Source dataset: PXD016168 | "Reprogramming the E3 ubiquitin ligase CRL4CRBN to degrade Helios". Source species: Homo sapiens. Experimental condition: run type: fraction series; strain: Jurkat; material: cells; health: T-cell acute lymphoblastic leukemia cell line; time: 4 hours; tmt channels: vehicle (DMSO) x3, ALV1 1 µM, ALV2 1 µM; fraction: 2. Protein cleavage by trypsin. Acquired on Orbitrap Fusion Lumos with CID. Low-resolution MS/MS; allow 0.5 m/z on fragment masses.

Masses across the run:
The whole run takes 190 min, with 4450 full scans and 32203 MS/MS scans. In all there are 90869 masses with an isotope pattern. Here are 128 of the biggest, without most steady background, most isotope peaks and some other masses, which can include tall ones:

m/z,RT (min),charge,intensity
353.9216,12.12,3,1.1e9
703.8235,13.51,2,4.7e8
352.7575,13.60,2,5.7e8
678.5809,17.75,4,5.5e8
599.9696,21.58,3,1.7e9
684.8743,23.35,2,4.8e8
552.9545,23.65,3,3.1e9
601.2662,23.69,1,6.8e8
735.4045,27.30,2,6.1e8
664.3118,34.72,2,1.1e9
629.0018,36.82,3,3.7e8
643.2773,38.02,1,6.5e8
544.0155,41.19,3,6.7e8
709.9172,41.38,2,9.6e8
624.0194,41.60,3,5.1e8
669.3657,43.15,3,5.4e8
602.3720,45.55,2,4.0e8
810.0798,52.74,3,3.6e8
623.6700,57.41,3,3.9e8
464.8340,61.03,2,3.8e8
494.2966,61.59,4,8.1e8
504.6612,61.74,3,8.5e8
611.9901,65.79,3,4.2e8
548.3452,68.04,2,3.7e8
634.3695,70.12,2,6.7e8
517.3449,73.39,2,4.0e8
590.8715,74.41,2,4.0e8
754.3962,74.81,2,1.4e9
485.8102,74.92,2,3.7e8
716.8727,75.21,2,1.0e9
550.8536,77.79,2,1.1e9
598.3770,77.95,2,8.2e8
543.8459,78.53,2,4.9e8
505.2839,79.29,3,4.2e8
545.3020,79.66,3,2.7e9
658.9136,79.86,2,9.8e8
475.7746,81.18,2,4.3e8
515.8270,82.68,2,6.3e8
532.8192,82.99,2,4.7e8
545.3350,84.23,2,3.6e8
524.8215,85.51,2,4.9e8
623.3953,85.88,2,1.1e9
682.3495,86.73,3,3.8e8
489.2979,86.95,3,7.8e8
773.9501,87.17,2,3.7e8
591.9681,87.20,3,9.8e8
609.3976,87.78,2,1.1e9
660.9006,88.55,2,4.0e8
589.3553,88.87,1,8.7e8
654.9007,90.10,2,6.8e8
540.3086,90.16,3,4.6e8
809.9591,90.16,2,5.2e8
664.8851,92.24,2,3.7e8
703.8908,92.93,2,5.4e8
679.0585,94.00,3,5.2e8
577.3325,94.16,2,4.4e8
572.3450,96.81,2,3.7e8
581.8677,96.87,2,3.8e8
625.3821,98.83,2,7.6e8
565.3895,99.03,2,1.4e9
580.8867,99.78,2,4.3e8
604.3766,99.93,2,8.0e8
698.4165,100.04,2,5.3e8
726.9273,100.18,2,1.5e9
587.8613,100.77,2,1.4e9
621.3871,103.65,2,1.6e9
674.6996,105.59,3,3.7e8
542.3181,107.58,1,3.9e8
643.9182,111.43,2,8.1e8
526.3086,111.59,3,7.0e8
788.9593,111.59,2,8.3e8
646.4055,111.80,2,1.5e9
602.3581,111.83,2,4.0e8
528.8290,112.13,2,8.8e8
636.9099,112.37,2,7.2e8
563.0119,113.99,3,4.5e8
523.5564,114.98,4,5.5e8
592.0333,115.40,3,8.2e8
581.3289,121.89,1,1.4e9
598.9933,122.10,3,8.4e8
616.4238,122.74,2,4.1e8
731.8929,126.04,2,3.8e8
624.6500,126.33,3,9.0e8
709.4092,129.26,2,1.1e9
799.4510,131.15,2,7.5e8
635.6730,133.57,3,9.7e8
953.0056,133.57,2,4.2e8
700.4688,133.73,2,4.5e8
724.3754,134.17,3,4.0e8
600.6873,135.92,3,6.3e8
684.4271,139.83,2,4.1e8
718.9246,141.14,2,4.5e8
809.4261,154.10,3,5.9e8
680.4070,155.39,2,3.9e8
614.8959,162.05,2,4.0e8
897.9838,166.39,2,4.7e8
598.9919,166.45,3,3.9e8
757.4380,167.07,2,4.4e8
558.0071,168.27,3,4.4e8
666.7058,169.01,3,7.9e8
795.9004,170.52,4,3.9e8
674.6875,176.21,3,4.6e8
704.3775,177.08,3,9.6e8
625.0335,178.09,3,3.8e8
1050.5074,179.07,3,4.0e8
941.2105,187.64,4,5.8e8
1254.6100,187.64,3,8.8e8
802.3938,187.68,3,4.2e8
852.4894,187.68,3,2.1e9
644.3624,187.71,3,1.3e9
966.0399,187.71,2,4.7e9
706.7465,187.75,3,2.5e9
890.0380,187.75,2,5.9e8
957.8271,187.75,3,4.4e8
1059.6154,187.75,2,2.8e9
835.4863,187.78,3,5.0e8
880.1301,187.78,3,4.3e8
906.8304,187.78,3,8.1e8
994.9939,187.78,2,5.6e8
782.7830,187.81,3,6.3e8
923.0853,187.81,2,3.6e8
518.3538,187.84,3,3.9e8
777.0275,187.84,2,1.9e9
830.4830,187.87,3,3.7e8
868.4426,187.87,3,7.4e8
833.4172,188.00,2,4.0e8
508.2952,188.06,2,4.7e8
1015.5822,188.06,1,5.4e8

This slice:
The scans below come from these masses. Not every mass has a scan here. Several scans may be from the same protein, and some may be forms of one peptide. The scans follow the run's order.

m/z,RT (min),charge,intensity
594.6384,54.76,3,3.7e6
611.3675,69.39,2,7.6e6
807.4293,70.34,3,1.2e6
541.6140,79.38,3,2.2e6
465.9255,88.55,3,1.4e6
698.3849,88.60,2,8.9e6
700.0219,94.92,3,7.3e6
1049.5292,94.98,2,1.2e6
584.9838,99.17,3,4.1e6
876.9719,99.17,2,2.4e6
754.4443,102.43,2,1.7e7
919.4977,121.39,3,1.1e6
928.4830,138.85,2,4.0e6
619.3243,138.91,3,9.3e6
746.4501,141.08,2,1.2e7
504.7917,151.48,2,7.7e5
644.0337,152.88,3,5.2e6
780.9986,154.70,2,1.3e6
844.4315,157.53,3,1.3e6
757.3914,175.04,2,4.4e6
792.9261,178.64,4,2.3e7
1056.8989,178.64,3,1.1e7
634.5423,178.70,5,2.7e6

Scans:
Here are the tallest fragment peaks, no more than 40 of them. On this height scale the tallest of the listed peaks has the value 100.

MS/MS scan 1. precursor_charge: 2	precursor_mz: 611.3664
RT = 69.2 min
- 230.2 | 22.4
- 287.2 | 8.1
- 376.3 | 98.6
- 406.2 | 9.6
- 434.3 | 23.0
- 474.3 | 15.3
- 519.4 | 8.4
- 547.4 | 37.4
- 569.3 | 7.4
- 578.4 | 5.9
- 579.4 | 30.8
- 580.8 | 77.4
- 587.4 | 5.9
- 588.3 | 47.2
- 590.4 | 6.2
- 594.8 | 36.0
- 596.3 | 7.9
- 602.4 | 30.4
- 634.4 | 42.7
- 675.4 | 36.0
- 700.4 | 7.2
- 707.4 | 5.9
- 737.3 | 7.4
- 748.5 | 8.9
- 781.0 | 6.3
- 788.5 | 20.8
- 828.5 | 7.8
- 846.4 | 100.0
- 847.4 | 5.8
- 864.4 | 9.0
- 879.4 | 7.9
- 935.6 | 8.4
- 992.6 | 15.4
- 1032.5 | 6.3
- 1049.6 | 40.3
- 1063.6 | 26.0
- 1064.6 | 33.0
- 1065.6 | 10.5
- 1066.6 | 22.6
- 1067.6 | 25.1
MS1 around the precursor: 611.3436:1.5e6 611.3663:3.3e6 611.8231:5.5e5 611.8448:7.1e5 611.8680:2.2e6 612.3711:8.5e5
Best match: [+229.1629]-GFLSPDK[+229.1629]
Assignment confidence: 0.98
Other candidates: -
Identified fragments: b1 287.2, y1 376.3, a2 406.2, b2 434.3, y2-NH3 474.3, a3 519.4, b3 547.4, y3 588.3, p-H2O++ 602.4, b4 634.4, y4 675.4, y5 788.5, b6-H2O 828.5, b6 846.4, b6 iso1 847.4, y6 935.6

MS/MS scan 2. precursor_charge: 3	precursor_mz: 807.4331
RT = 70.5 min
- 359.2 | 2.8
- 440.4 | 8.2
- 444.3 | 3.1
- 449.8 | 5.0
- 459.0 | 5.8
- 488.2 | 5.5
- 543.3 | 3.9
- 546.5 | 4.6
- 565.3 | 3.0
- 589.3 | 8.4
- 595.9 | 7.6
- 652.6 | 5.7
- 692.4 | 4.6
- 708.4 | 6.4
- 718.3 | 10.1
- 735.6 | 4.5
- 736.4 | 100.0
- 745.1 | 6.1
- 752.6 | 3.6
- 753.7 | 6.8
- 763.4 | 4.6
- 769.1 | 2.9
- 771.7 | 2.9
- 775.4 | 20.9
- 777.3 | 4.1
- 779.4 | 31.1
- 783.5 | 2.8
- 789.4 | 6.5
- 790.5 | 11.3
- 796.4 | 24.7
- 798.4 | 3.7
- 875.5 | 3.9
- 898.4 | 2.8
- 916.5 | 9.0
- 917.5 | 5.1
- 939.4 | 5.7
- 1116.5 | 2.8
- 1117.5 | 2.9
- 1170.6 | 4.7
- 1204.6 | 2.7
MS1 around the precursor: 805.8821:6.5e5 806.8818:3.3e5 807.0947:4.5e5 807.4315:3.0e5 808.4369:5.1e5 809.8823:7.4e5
Best match: [+229.1629]-RPPSPDVIVLSDNEQPSSPR via the M+1 peak
Assignment confidence: 0.75
Other candidates: -
Identified fragments: y3 359.2, b6++ 440.4, y5 543.3, b8++ 546.5, b9++ 595.9, b10++ 652.6, a5 736.4, b12++ 753.7, y10 1116.5

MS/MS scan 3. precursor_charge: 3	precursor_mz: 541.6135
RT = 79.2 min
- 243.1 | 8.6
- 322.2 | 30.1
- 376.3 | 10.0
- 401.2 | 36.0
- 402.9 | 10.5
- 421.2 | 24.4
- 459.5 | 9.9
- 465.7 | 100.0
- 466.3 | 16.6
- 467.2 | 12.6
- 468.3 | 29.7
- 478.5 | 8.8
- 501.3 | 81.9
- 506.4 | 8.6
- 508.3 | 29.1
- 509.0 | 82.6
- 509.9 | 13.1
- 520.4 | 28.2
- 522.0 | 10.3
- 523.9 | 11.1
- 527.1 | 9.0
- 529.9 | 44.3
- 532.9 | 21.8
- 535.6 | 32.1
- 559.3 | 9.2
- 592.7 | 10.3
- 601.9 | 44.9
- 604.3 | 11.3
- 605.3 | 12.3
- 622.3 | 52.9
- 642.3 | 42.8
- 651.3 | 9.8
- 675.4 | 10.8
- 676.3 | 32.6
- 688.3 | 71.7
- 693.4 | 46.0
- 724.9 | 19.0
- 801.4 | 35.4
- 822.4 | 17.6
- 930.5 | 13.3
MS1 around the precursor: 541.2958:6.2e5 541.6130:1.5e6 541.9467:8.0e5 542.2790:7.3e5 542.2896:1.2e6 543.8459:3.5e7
Best match: [+229.1629]-EEAELEANSVFR
Assignment confidence: 0.99
Other candidates: -
Identified fragments: y2 322.2, y7-H2O++ 402.9, y3 421.2, b6++ 465.7, y8++ 468.3, b7++ 501.3, y4 508.3, y9-H2O++ 523.9, y9++ 532.9, p-H2O+++ 535.6, b3 559.3, b9-H2O++ 592.7, b9++ 601.9, y5-H2O 604.3, y5-NH3 605.3, y5 622.3, b10-H2O++ 642.3, b10++ 651.3, y6-H2O 675.4, b4 688.3, y6 693.4, b11++ 724.9, b5 801.4, y7 822.4, b6 930.5

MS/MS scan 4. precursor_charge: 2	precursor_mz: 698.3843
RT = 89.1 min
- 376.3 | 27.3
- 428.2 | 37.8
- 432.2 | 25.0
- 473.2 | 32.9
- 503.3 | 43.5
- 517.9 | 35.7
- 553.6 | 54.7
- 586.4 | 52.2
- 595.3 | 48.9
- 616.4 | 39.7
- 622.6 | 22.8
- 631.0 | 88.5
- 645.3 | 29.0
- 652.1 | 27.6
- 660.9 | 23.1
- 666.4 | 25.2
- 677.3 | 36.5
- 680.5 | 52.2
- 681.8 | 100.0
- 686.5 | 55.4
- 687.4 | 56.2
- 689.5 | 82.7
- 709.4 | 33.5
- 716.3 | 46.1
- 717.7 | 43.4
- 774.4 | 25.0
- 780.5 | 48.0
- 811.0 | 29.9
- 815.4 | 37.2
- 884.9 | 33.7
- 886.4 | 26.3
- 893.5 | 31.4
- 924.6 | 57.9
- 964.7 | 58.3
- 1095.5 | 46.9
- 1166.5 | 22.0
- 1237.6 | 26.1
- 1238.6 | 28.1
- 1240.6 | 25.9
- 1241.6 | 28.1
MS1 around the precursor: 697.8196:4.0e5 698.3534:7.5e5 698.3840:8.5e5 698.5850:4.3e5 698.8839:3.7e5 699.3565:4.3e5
Best match: [+229.1629]-AMAIASLNGYR
Assignment confidence: 0.99
Other candidates: -
Identified fragments: b2 432.2, b3 503.3, b4 616.4, b5 687.4, p-H2O++ 689.5, y6 709.4, b6 774.4, y7 780.5, y8 893.5, y9 964.7, y10 1095.5

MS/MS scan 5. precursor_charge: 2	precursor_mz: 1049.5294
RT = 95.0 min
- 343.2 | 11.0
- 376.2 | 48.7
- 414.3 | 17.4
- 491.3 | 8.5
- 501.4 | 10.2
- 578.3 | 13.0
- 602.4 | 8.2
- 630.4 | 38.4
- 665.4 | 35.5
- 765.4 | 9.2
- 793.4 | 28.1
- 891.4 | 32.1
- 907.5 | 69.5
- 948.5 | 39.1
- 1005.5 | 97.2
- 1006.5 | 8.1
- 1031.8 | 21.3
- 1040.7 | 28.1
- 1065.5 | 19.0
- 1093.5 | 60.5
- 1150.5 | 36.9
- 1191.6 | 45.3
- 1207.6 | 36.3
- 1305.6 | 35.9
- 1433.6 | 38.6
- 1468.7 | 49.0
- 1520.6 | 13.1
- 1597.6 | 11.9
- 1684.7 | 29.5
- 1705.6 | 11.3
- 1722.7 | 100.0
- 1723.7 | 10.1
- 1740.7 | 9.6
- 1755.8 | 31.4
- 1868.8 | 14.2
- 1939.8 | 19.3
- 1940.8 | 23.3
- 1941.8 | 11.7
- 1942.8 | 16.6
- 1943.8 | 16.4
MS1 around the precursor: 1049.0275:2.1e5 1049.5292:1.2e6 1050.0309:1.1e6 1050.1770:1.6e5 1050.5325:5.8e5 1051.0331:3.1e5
Best match: [+229.1629]-LASEYNWGGPESSDK[+229.1629]
Assignment confidence: 0.99
Other candidates: -
Identified fragments: b1 343.2, y1 376.2, b2 414.3, y2 491.3, b3 501.4, y3 578.3, a4 602.4, b4 630.4, y4 665.4, a5 765.4, b5 793.4, y6 891.4, b6 907.5, y7 948.5, y8 1005.5, y8 iso1 1006.5, p-H2O++ 1040.7, a7 1065.5, b7 1093.5, b8 1150.5, y9 1191.6, b9 1207.6, y10 1305.6, b11 1433.6, y11 1468.7, b12 1520.6, y12 1597.6, y13 1684.7, b14-NH3 1705.6, b14 1722.7, b14 iso1 1723.7, y14 1755.8

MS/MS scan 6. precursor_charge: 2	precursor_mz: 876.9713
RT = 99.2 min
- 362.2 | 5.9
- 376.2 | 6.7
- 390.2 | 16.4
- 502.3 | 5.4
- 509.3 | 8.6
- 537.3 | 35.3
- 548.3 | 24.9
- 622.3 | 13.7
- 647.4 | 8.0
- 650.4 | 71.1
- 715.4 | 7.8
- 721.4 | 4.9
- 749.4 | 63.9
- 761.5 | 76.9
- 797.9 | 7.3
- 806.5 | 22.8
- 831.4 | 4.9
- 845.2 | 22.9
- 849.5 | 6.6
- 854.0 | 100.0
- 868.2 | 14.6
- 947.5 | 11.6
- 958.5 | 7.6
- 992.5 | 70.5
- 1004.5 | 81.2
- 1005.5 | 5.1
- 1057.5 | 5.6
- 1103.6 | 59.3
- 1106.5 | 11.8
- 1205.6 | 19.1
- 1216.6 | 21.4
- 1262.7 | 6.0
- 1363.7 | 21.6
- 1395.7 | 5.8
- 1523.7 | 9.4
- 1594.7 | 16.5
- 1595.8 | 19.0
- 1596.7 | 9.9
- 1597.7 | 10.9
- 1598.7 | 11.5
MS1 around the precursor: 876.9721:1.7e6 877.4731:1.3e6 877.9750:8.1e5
Best match: [+229.1629]-C[+57.0215]FIVGADNVGS[+27.9949]K[+229.1629]
Assignment confidence: 0.90
Other candidates: -
Identified fragments: a1 362.2, y1 376.2, b1 390.2, a2 509.3, b2 537.3, y3 548.3, a3 622.3, y4 647.4, b3 650.4, a4 721.4, b4 749.4, y5 761.5, b5 806.5, a6 849.5, p-H2O++ 868.2, y7 947.5, b7 992.5, y8 1004.5, y8 iso1 1005.5, y9 1103.6, b8 1106.5, b9 1205.6, y10 1216.6, b10 1262.7, y11 1363.7

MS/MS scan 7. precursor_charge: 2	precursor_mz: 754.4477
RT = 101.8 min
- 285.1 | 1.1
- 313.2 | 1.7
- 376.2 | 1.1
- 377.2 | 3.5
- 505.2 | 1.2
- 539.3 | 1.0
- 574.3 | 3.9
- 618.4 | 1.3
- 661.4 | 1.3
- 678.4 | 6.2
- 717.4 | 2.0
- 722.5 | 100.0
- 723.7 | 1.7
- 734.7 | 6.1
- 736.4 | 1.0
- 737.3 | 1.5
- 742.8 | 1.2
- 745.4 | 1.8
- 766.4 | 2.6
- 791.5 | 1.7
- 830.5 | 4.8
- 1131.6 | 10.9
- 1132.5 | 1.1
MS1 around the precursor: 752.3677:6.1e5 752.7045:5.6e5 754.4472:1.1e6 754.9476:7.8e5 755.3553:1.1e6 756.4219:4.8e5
Best match: [+229.1629]-M[+15.9949]PGSVIPPPLVR
Assignment confidence: 0.90
Other candidates: -
Identified fragments: b1 377.2, y6 678.4, b5 717.4, b6 830.5, y11 1131.6, y11 iso1 1132.5

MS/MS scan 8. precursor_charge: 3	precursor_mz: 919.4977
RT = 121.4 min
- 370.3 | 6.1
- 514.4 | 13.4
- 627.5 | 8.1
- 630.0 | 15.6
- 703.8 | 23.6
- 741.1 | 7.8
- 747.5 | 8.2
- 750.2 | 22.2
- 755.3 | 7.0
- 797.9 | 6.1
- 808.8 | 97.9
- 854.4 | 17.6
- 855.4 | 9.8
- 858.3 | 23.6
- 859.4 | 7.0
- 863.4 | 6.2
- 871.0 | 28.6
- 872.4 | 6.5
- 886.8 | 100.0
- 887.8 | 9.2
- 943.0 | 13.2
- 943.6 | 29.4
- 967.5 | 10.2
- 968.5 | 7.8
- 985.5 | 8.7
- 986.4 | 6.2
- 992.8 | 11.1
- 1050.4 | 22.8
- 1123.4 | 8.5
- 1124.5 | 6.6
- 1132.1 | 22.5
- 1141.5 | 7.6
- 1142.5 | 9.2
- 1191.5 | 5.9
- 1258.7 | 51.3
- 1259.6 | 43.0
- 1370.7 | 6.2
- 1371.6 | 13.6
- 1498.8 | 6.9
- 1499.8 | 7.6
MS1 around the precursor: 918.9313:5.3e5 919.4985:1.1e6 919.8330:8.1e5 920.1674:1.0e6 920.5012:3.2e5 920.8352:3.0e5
Best match: ETTYYDVLGVK[+229.1629]PNATQEELK[+229.1629]
Assignment confidence: 0.99
Other candidates: -
Identified fragments: y9++ 630.0, b11-H2O++ 741.1, y4 747.5, b11++ 750.2, b6-H2O 755.3, y10++ 808.8, b7-H2O 854.4, y11++ 858.3, b7 872.4, y12++ 886.8, y13++ 943.0, b8-H2O 967.5, b8-H2O iso1 968.5, b8 985.5, b8 iso1 986.4, y14++ 992.8, y15++ 1050.4, y16++ 1132.1, b10 1141.5, b19++ 1191.5, y9 1258.7, y9 iso1 1259.6, b11 1498.8, b11 iso1 1499.8

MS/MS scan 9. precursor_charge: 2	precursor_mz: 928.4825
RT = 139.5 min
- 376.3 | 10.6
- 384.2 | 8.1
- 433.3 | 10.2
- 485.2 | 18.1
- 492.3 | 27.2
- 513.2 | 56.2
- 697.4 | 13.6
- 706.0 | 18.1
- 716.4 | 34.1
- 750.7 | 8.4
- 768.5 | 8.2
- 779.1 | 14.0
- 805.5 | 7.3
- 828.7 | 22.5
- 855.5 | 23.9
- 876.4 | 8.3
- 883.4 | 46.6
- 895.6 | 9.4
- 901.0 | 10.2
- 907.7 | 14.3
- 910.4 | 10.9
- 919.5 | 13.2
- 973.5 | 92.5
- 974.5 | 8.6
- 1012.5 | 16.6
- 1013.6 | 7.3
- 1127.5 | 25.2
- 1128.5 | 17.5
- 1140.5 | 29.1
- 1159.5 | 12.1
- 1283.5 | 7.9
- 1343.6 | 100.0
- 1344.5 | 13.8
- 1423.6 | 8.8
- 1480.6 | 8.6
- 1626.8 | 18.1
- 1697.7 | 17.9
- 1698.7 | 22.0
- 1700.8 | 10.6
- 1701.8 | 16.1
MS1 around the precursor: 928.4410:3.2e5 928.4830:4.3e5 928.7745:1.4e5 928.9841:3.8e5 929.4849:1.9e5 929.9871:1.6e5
Best match: [+229.1629]-PGEPSWPC[+57.0215]PWGK[+229.1629]
Assignment confidence: 0.99
Other candidates: -
Identified fragments: y1 376.3, b2 384.2, y2 433.3, a3 485.2, b3 513.2, b5 697.4, y4 716.4, a6 855.5, y5 876.4, b6 883.4, p-H2O++ 919.5, y6 973.5, y6 iso1 974.5, b8 1140.5, y7 1159.5, y9 1343.6, y9 iso1 1344.5, b10 1423.6, b11 1480.6

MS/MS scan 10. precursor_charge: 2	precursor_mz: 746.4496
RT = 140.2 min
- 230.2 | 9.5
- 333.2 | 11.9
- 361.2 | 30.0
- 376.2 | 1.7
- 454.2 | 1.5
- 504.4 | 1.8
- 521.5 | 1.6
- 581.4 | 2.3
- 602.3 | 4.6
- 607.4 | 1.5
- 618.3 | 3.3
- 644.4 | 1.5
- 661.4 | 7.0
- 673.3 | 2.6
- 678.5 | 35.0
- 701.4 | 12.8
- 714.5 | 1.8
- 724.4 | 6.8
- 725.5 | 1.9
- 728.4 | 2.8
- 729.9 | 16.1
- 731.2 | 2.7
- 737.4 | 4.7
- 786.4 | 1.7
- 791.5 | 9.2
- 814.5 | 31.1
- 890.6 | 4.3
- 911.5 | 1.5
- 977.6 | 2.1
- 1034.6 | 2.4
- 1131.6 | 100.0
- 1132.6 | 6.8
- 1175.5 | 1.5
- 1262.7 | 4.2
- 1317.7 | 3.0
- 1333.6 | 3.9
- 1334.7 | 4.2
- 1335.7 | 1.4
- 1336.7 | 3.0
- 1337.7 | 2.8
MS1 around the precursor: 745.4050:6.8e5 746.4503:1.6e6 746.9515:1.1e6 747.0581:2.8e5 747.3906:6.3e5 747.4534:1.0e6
Relative to scan 7, the neutral mass is about 16.00 Da lighter. The peaks in common include scan 7's y6 and y11. Shifted by that mass: that scan's b1 to 361.2, b5 to 701.4, b6 to 814.5.
Best match: [+229.1629]-MPGSVIPPPLVR
Assignment confidence: 0.99
Other candidates: -
Identified fragments: a1 333.2, b1 361.2, y5 581.4, b4 602.3, y6-NH3 661.4, a5 673.3, y6 678.5, b5 701.4, p-H2O++ 737.4, y7 791.5, b6 814.5, y8 890.6, b7 911.5, y9 977.6, y10 1034.6, y11 1131.6, y11 iso1 1132.6, b11 1317.7

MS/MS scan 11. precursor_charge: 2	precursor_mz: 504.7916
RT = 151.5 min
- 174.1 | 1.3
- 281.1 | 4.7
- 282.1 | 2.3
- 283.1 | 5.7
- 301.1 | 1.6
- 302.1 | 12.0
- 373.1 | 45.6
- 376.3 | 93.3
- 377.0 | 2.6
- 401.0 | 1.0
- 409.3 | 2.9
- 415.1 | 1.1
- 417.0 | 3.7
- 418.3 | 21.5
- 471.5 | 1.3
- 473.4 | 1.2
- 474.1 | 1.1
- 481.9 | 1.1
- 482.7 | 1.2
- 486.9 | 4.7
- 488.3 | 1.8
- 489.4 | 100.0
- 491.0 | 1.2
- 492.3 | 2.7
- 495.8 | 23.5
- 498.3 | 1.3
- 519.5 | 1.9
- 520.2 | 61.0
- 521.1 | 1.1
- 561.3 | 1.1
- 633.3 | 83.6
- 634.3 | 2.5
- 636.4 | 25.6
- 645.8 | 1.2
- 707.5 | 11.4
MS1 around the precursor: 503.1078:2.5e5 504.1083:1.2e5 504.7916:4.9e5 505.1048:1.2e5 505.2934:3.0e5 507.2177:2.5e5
Best match: no confident match

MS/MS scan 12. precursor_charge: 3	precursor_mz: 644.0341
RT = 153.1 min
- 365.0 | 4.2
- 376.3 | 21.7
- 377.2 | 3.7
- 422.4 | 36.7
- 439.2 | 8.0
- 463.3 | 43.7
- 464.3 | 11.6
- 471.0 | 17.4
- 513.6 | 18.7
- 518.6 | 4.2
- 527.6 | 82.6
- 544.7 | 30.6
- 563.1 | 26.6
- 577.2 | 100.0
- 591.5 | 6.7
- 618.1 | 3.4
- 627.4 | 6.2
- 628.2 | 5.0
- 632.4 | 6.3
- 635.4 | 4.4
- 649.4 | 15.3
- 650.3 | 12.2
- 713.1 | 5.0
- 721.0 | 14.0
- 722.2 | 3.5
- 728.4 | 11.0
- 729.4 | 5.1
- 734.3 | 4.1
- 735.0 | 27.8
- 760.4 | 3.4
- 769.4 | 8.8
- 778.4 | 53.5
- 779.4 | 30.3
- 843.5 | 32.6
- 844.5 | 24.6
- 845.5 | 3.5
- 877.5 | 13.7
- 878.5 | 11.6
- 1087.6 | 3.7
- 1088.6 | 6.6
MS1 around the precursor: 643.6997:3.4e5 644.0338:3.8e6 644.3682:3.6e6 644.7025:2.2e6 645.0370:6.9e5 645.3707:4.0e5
Best match: [+229.1629]-TFLHDPLVEWSK[+229.1629]
Assignment confidence: 0.99
Other candidates: -
Identified fragments: b4++ 365.0, y1 376.3, y1 iso1 377.2, b5++ 422.4, y5++ 439.2, y2 463.3, y2 iso1 464.3, b6++ 471.0, b7++ 527.6, y7++ 544.7, b8++ 577.2, b3 591.5, y3 649.4, b4 728.4, b4 iso1 729.4, b10++ 734.3, y4-H2O 760.4, y4 778.4, y4 iso1 779.4, b5 843.5, y5 877.5, y7 1087.6

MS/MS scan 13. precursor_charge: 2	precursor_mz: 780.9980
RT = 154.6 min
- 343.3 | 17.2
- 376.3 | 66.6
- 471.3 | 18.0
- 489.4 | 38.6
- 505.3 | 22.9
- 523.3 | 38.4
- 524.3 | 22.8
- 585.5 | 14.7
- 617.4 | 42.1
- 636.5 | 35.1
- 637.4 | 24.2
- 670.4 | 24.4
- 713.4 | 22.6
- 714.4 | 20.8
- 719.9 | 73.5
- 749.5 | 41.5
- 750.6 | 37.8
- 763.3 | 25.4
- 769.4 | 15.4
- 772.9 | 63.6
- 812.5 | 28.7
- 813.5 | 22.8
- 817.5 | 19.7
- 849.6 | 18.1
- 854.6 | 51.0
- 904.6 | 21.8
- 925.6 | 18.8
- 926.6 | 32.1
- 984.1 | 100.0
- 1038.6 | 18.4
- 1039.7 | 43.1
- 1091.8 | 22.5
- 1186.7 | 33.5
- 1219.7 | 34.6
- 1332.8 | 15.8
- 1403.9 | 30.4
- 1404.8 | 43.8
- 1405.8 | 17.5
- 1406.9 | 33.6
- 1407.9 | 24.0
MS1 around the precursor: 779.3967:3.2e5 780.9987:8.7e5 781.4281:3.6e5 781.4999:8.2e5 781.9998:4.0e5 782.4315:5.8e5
Best match: [+229.1629]-LQNQVLLFK[+229.1629]
Assignment confidence: 0.99
Other candidates: -
Identified fragments: b1 343.3, y1 376.3, b2 471.3, y2-H2O 505.3, y2 523.3, b3 585.5, y3 636.5, b4 713.4, y4 749.5, b5 812.5, b6 925.6, b7 1038.6

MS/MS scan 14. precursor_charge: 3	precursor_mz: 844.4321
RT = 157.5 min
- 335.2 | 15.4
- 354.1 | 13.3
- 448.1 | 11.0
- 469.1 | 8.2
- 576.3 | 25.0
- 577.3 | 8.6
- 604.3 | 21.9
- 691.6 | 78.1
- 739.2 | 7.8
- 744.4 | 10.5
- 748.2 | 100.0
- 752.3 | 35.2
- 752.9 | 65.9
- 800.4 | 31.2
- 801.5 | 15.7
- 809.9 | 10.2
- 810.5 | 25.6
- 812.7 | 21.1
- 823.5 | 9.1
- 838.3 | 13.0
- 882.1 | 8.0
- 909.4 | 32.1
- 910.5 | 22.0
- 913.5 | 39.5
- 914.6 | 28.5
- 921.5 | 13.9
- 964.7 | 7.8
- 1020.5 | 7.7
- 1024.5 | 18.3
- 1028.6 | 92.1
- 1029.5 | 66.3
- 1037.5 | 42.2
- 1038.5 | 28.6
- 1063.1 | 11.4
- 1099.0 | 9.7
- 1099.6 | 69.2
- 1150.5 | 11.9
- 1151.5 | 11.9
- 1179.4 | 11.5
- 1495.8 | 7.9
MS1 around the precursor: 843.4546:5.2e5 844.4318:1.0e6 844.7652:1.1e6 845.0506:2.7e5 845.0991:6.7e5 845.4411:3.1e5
Best match: [+229.1629]-GTSEPVLDPQQIQAFDQLC[+57.0215]R
Assignment confidence: 0.99
Other candidates: -
Identified fragments: y2 335.2, y3 448.1, y4 576.3, y4 iso1 577.3, b4 604.3, b11++ 691.6, b12++ 748.2, y12++ 752.3, b6 800.4, b6 iso1 801.5, y13++ 809.9, y6 838.3, y7 909.4, y7 iso1 910.5, b7 913.5, b7 iso1 914.6, b15++ 921.5, y16++ 964.7, b8 1028.6, b8 iso1 1029.5, y8 1037.5, y8 iso1 1038.5, b18++ 1099.0, y9 1150.5, b19++ 1179.4

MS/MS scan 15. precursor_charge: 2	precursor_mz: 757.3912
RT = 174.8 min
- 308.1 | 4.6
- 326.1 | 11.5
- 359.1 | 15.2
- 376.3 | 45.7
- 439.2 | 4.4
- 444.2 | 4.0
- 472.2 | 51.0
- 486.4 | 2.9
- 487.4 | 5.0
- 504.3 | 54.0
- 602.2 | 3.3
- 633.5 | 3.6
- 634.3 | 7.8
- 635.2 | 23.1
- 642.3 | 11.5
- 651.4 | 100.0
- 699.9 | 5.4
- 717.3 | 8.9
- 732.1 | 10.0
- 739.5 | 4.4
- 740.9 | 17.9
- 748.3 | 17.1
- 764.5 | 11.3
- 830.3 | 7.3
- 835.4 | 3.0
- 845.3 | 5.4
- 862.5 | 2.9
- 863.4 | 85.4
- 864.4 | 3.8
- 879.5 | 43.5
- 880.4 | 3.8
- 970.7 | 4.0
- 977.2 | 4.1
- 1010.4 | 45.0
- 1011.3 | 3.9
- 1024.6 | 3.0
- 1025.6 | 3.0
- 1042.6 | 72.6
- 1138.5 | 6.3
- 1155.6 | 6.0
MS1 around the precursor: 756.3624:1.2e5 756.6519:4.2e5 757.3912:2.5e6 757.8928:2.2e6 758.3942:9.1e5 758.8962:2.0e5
Best match: [+229.1629]-FC[+57.0215]NPMMQK[+229.1629]
Assignment confidence: 0.99
Other candidates: -
Identified fragments: y1 376.3, y2-H2O 486.4, y2-NH3 487.4, y2 504.3, b3-NH3 634.3, y3 635.2, b3 651.4, b5-NH3 862.5, y5 863.4, y5 iso1 864.4, b5 879.5, b5 iso1 880.4, b6 1010.4, b6 iso1 1011.3, b7 1138.5

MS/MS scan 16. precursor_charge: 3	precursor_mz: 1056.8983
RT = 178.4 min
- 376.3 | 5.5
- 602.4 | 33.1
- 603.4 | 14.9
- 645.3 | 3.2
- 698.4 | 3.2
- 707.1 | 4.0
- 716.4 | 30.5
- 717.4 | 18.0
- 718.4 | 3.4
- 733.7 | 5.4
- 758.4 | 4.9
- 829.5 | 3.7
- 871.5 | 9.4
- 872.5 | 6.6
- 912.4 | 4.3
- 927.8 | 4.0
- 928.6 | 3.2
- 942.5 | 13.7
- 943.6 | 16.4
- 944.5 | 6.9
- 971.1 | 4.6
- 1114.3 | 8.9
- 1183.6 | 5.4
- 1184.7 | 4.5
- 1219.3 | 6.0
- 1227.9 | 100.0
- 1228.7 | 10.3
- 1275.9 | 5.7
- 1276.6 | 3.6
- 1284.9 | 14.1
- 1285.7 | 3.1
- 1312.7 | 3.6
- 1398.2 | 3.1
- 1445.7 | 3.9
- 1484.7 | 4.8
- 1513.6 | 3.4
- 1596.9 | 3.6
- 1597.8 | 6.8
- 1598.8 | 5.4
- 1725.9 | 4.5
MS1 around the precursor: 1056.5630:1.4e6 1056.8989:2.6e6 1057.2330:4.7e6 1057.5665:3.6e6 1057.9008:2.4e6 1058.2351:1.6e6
Best match: [+229.1629]-EAGSALLALQQTALQEDQENINPEK[+229.1629]
Assignment confidence: 0.90
Other candidates: -
Identified fragments: y1 376.3, y3 602.4, y3 iso1 603.4, b5 645.3, b12++ 707.1, y4 716.4, y4 iso1 717.4, b6 758.4, y5 829.5, b7 871.5, b7 iso1 872.5, b16++ 927.8, b8 942.5, y6 943.6, y6 iso1 944.5, y17++ 1114.3, b14 1596.9

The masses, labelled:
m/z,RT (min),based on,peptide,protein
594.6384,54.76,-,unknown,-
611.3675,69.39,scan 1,[+229.1629]-GFLSPDK[+229.1629],DNAJA1
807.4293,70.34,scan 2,[+229.1629]-RPPSPDVIVLSDNEQPSSPR via the M+1 peak (uncertain),"GATAD2A, if the peptide is right"
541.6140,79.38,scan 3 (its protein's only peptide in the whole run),[+229.1629]-EEAELEANSVFR,CMPK2 (rests on one peptide)
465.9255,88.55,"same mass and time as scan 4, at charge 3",[+229.1629]-AMAIASLNGYR,ELAVL1 (or a close relative)
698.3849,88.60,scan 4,[+229.1629]-AMAIASLNGYR,ELAVL1 (or a close relative)
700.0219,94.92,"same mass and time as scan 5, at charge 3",[+229.1629]-LASEYNWGGPESSDK[+229.1629],SCYL1
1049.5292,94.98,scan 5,[+229.1629]-LASEYNWGGPESSDK[+229.1629],SCYL1
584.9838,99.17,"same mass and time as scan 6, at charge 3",[+229.1629]-C[+57.0215]FIVGADNVGS[+27.9949]K[+229.1629],RPLP0 (or a close relative)
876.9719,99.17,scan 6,[+229.1629]-C[+57.0215]FIVGADNVGS[+27.9949]K[+229.1629],RPLP0 (or a close relative)
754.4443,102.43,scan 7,[+229.1629]-M[+15.9949]PGSVIPPPLVR,GATAD2A
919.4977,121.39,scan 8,ETTYYDVLGVK[+229.1629]PNATQEELK[+229.1629],DNAJA1
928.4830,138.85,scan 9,[+229.1629]-PGEPSWPC[+57.0215]PWGK[+229.1629],CARS1
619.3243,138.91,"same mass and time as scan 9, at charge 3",[+229.1629]-PGEPSWPC[+57.0215]PWGK[+229.1629],CARS1
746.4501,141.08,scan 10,[+229.1629]-MPGSVIPPPLVR,GATAD2A
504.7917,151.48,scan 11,unknown,-
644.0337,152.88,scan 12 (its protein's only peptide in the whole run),[+229.1629]-TFLHDPLVEWSK[+229.1629],ATR (rests on one peptide)
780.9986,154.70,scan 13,[+229.1629]-LQNQVLLFK[+229.1629],VPS8
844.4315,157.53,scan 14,[+229.1629]-GTSEPVLDPQQIQAFDQLC[+57.0215]R,VPS8
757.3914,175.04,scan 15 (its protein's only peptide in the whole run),[+229.1629]-FC[+57.0215]NPMMQK[+229.1629],ADCY10 (rests on one peptide)
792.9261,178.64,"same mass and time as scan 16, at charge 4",[+229.1629]-EAGSALLALQQTALQEDQENINPEK[+229.1629],CCNA2
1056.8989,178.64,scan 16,[+229.1629]-EAGSALLALQQTALQEDQENINPEK[+229.1629],CCNA2
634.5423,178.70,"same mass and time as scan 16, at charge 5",[+229.1629]-EAGSALLALQQTALQEDQENINPEK[+229.1629],CCNA2

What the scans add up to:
- Scans 1 and 8: 2 peptides of DnaJ homolog subfamily A member 1 (DNAJA1, P31689). These scans cover residues 4-23 and 332-338 of its 397 residues.
- Scans 13 and 14: 2 peptides of Vacuolar protein sorting-associated protein 8 homolog (VPS8, Q8N3P4). These scans cover residues 995-1003 and 1353-1372 of its 1428 residues.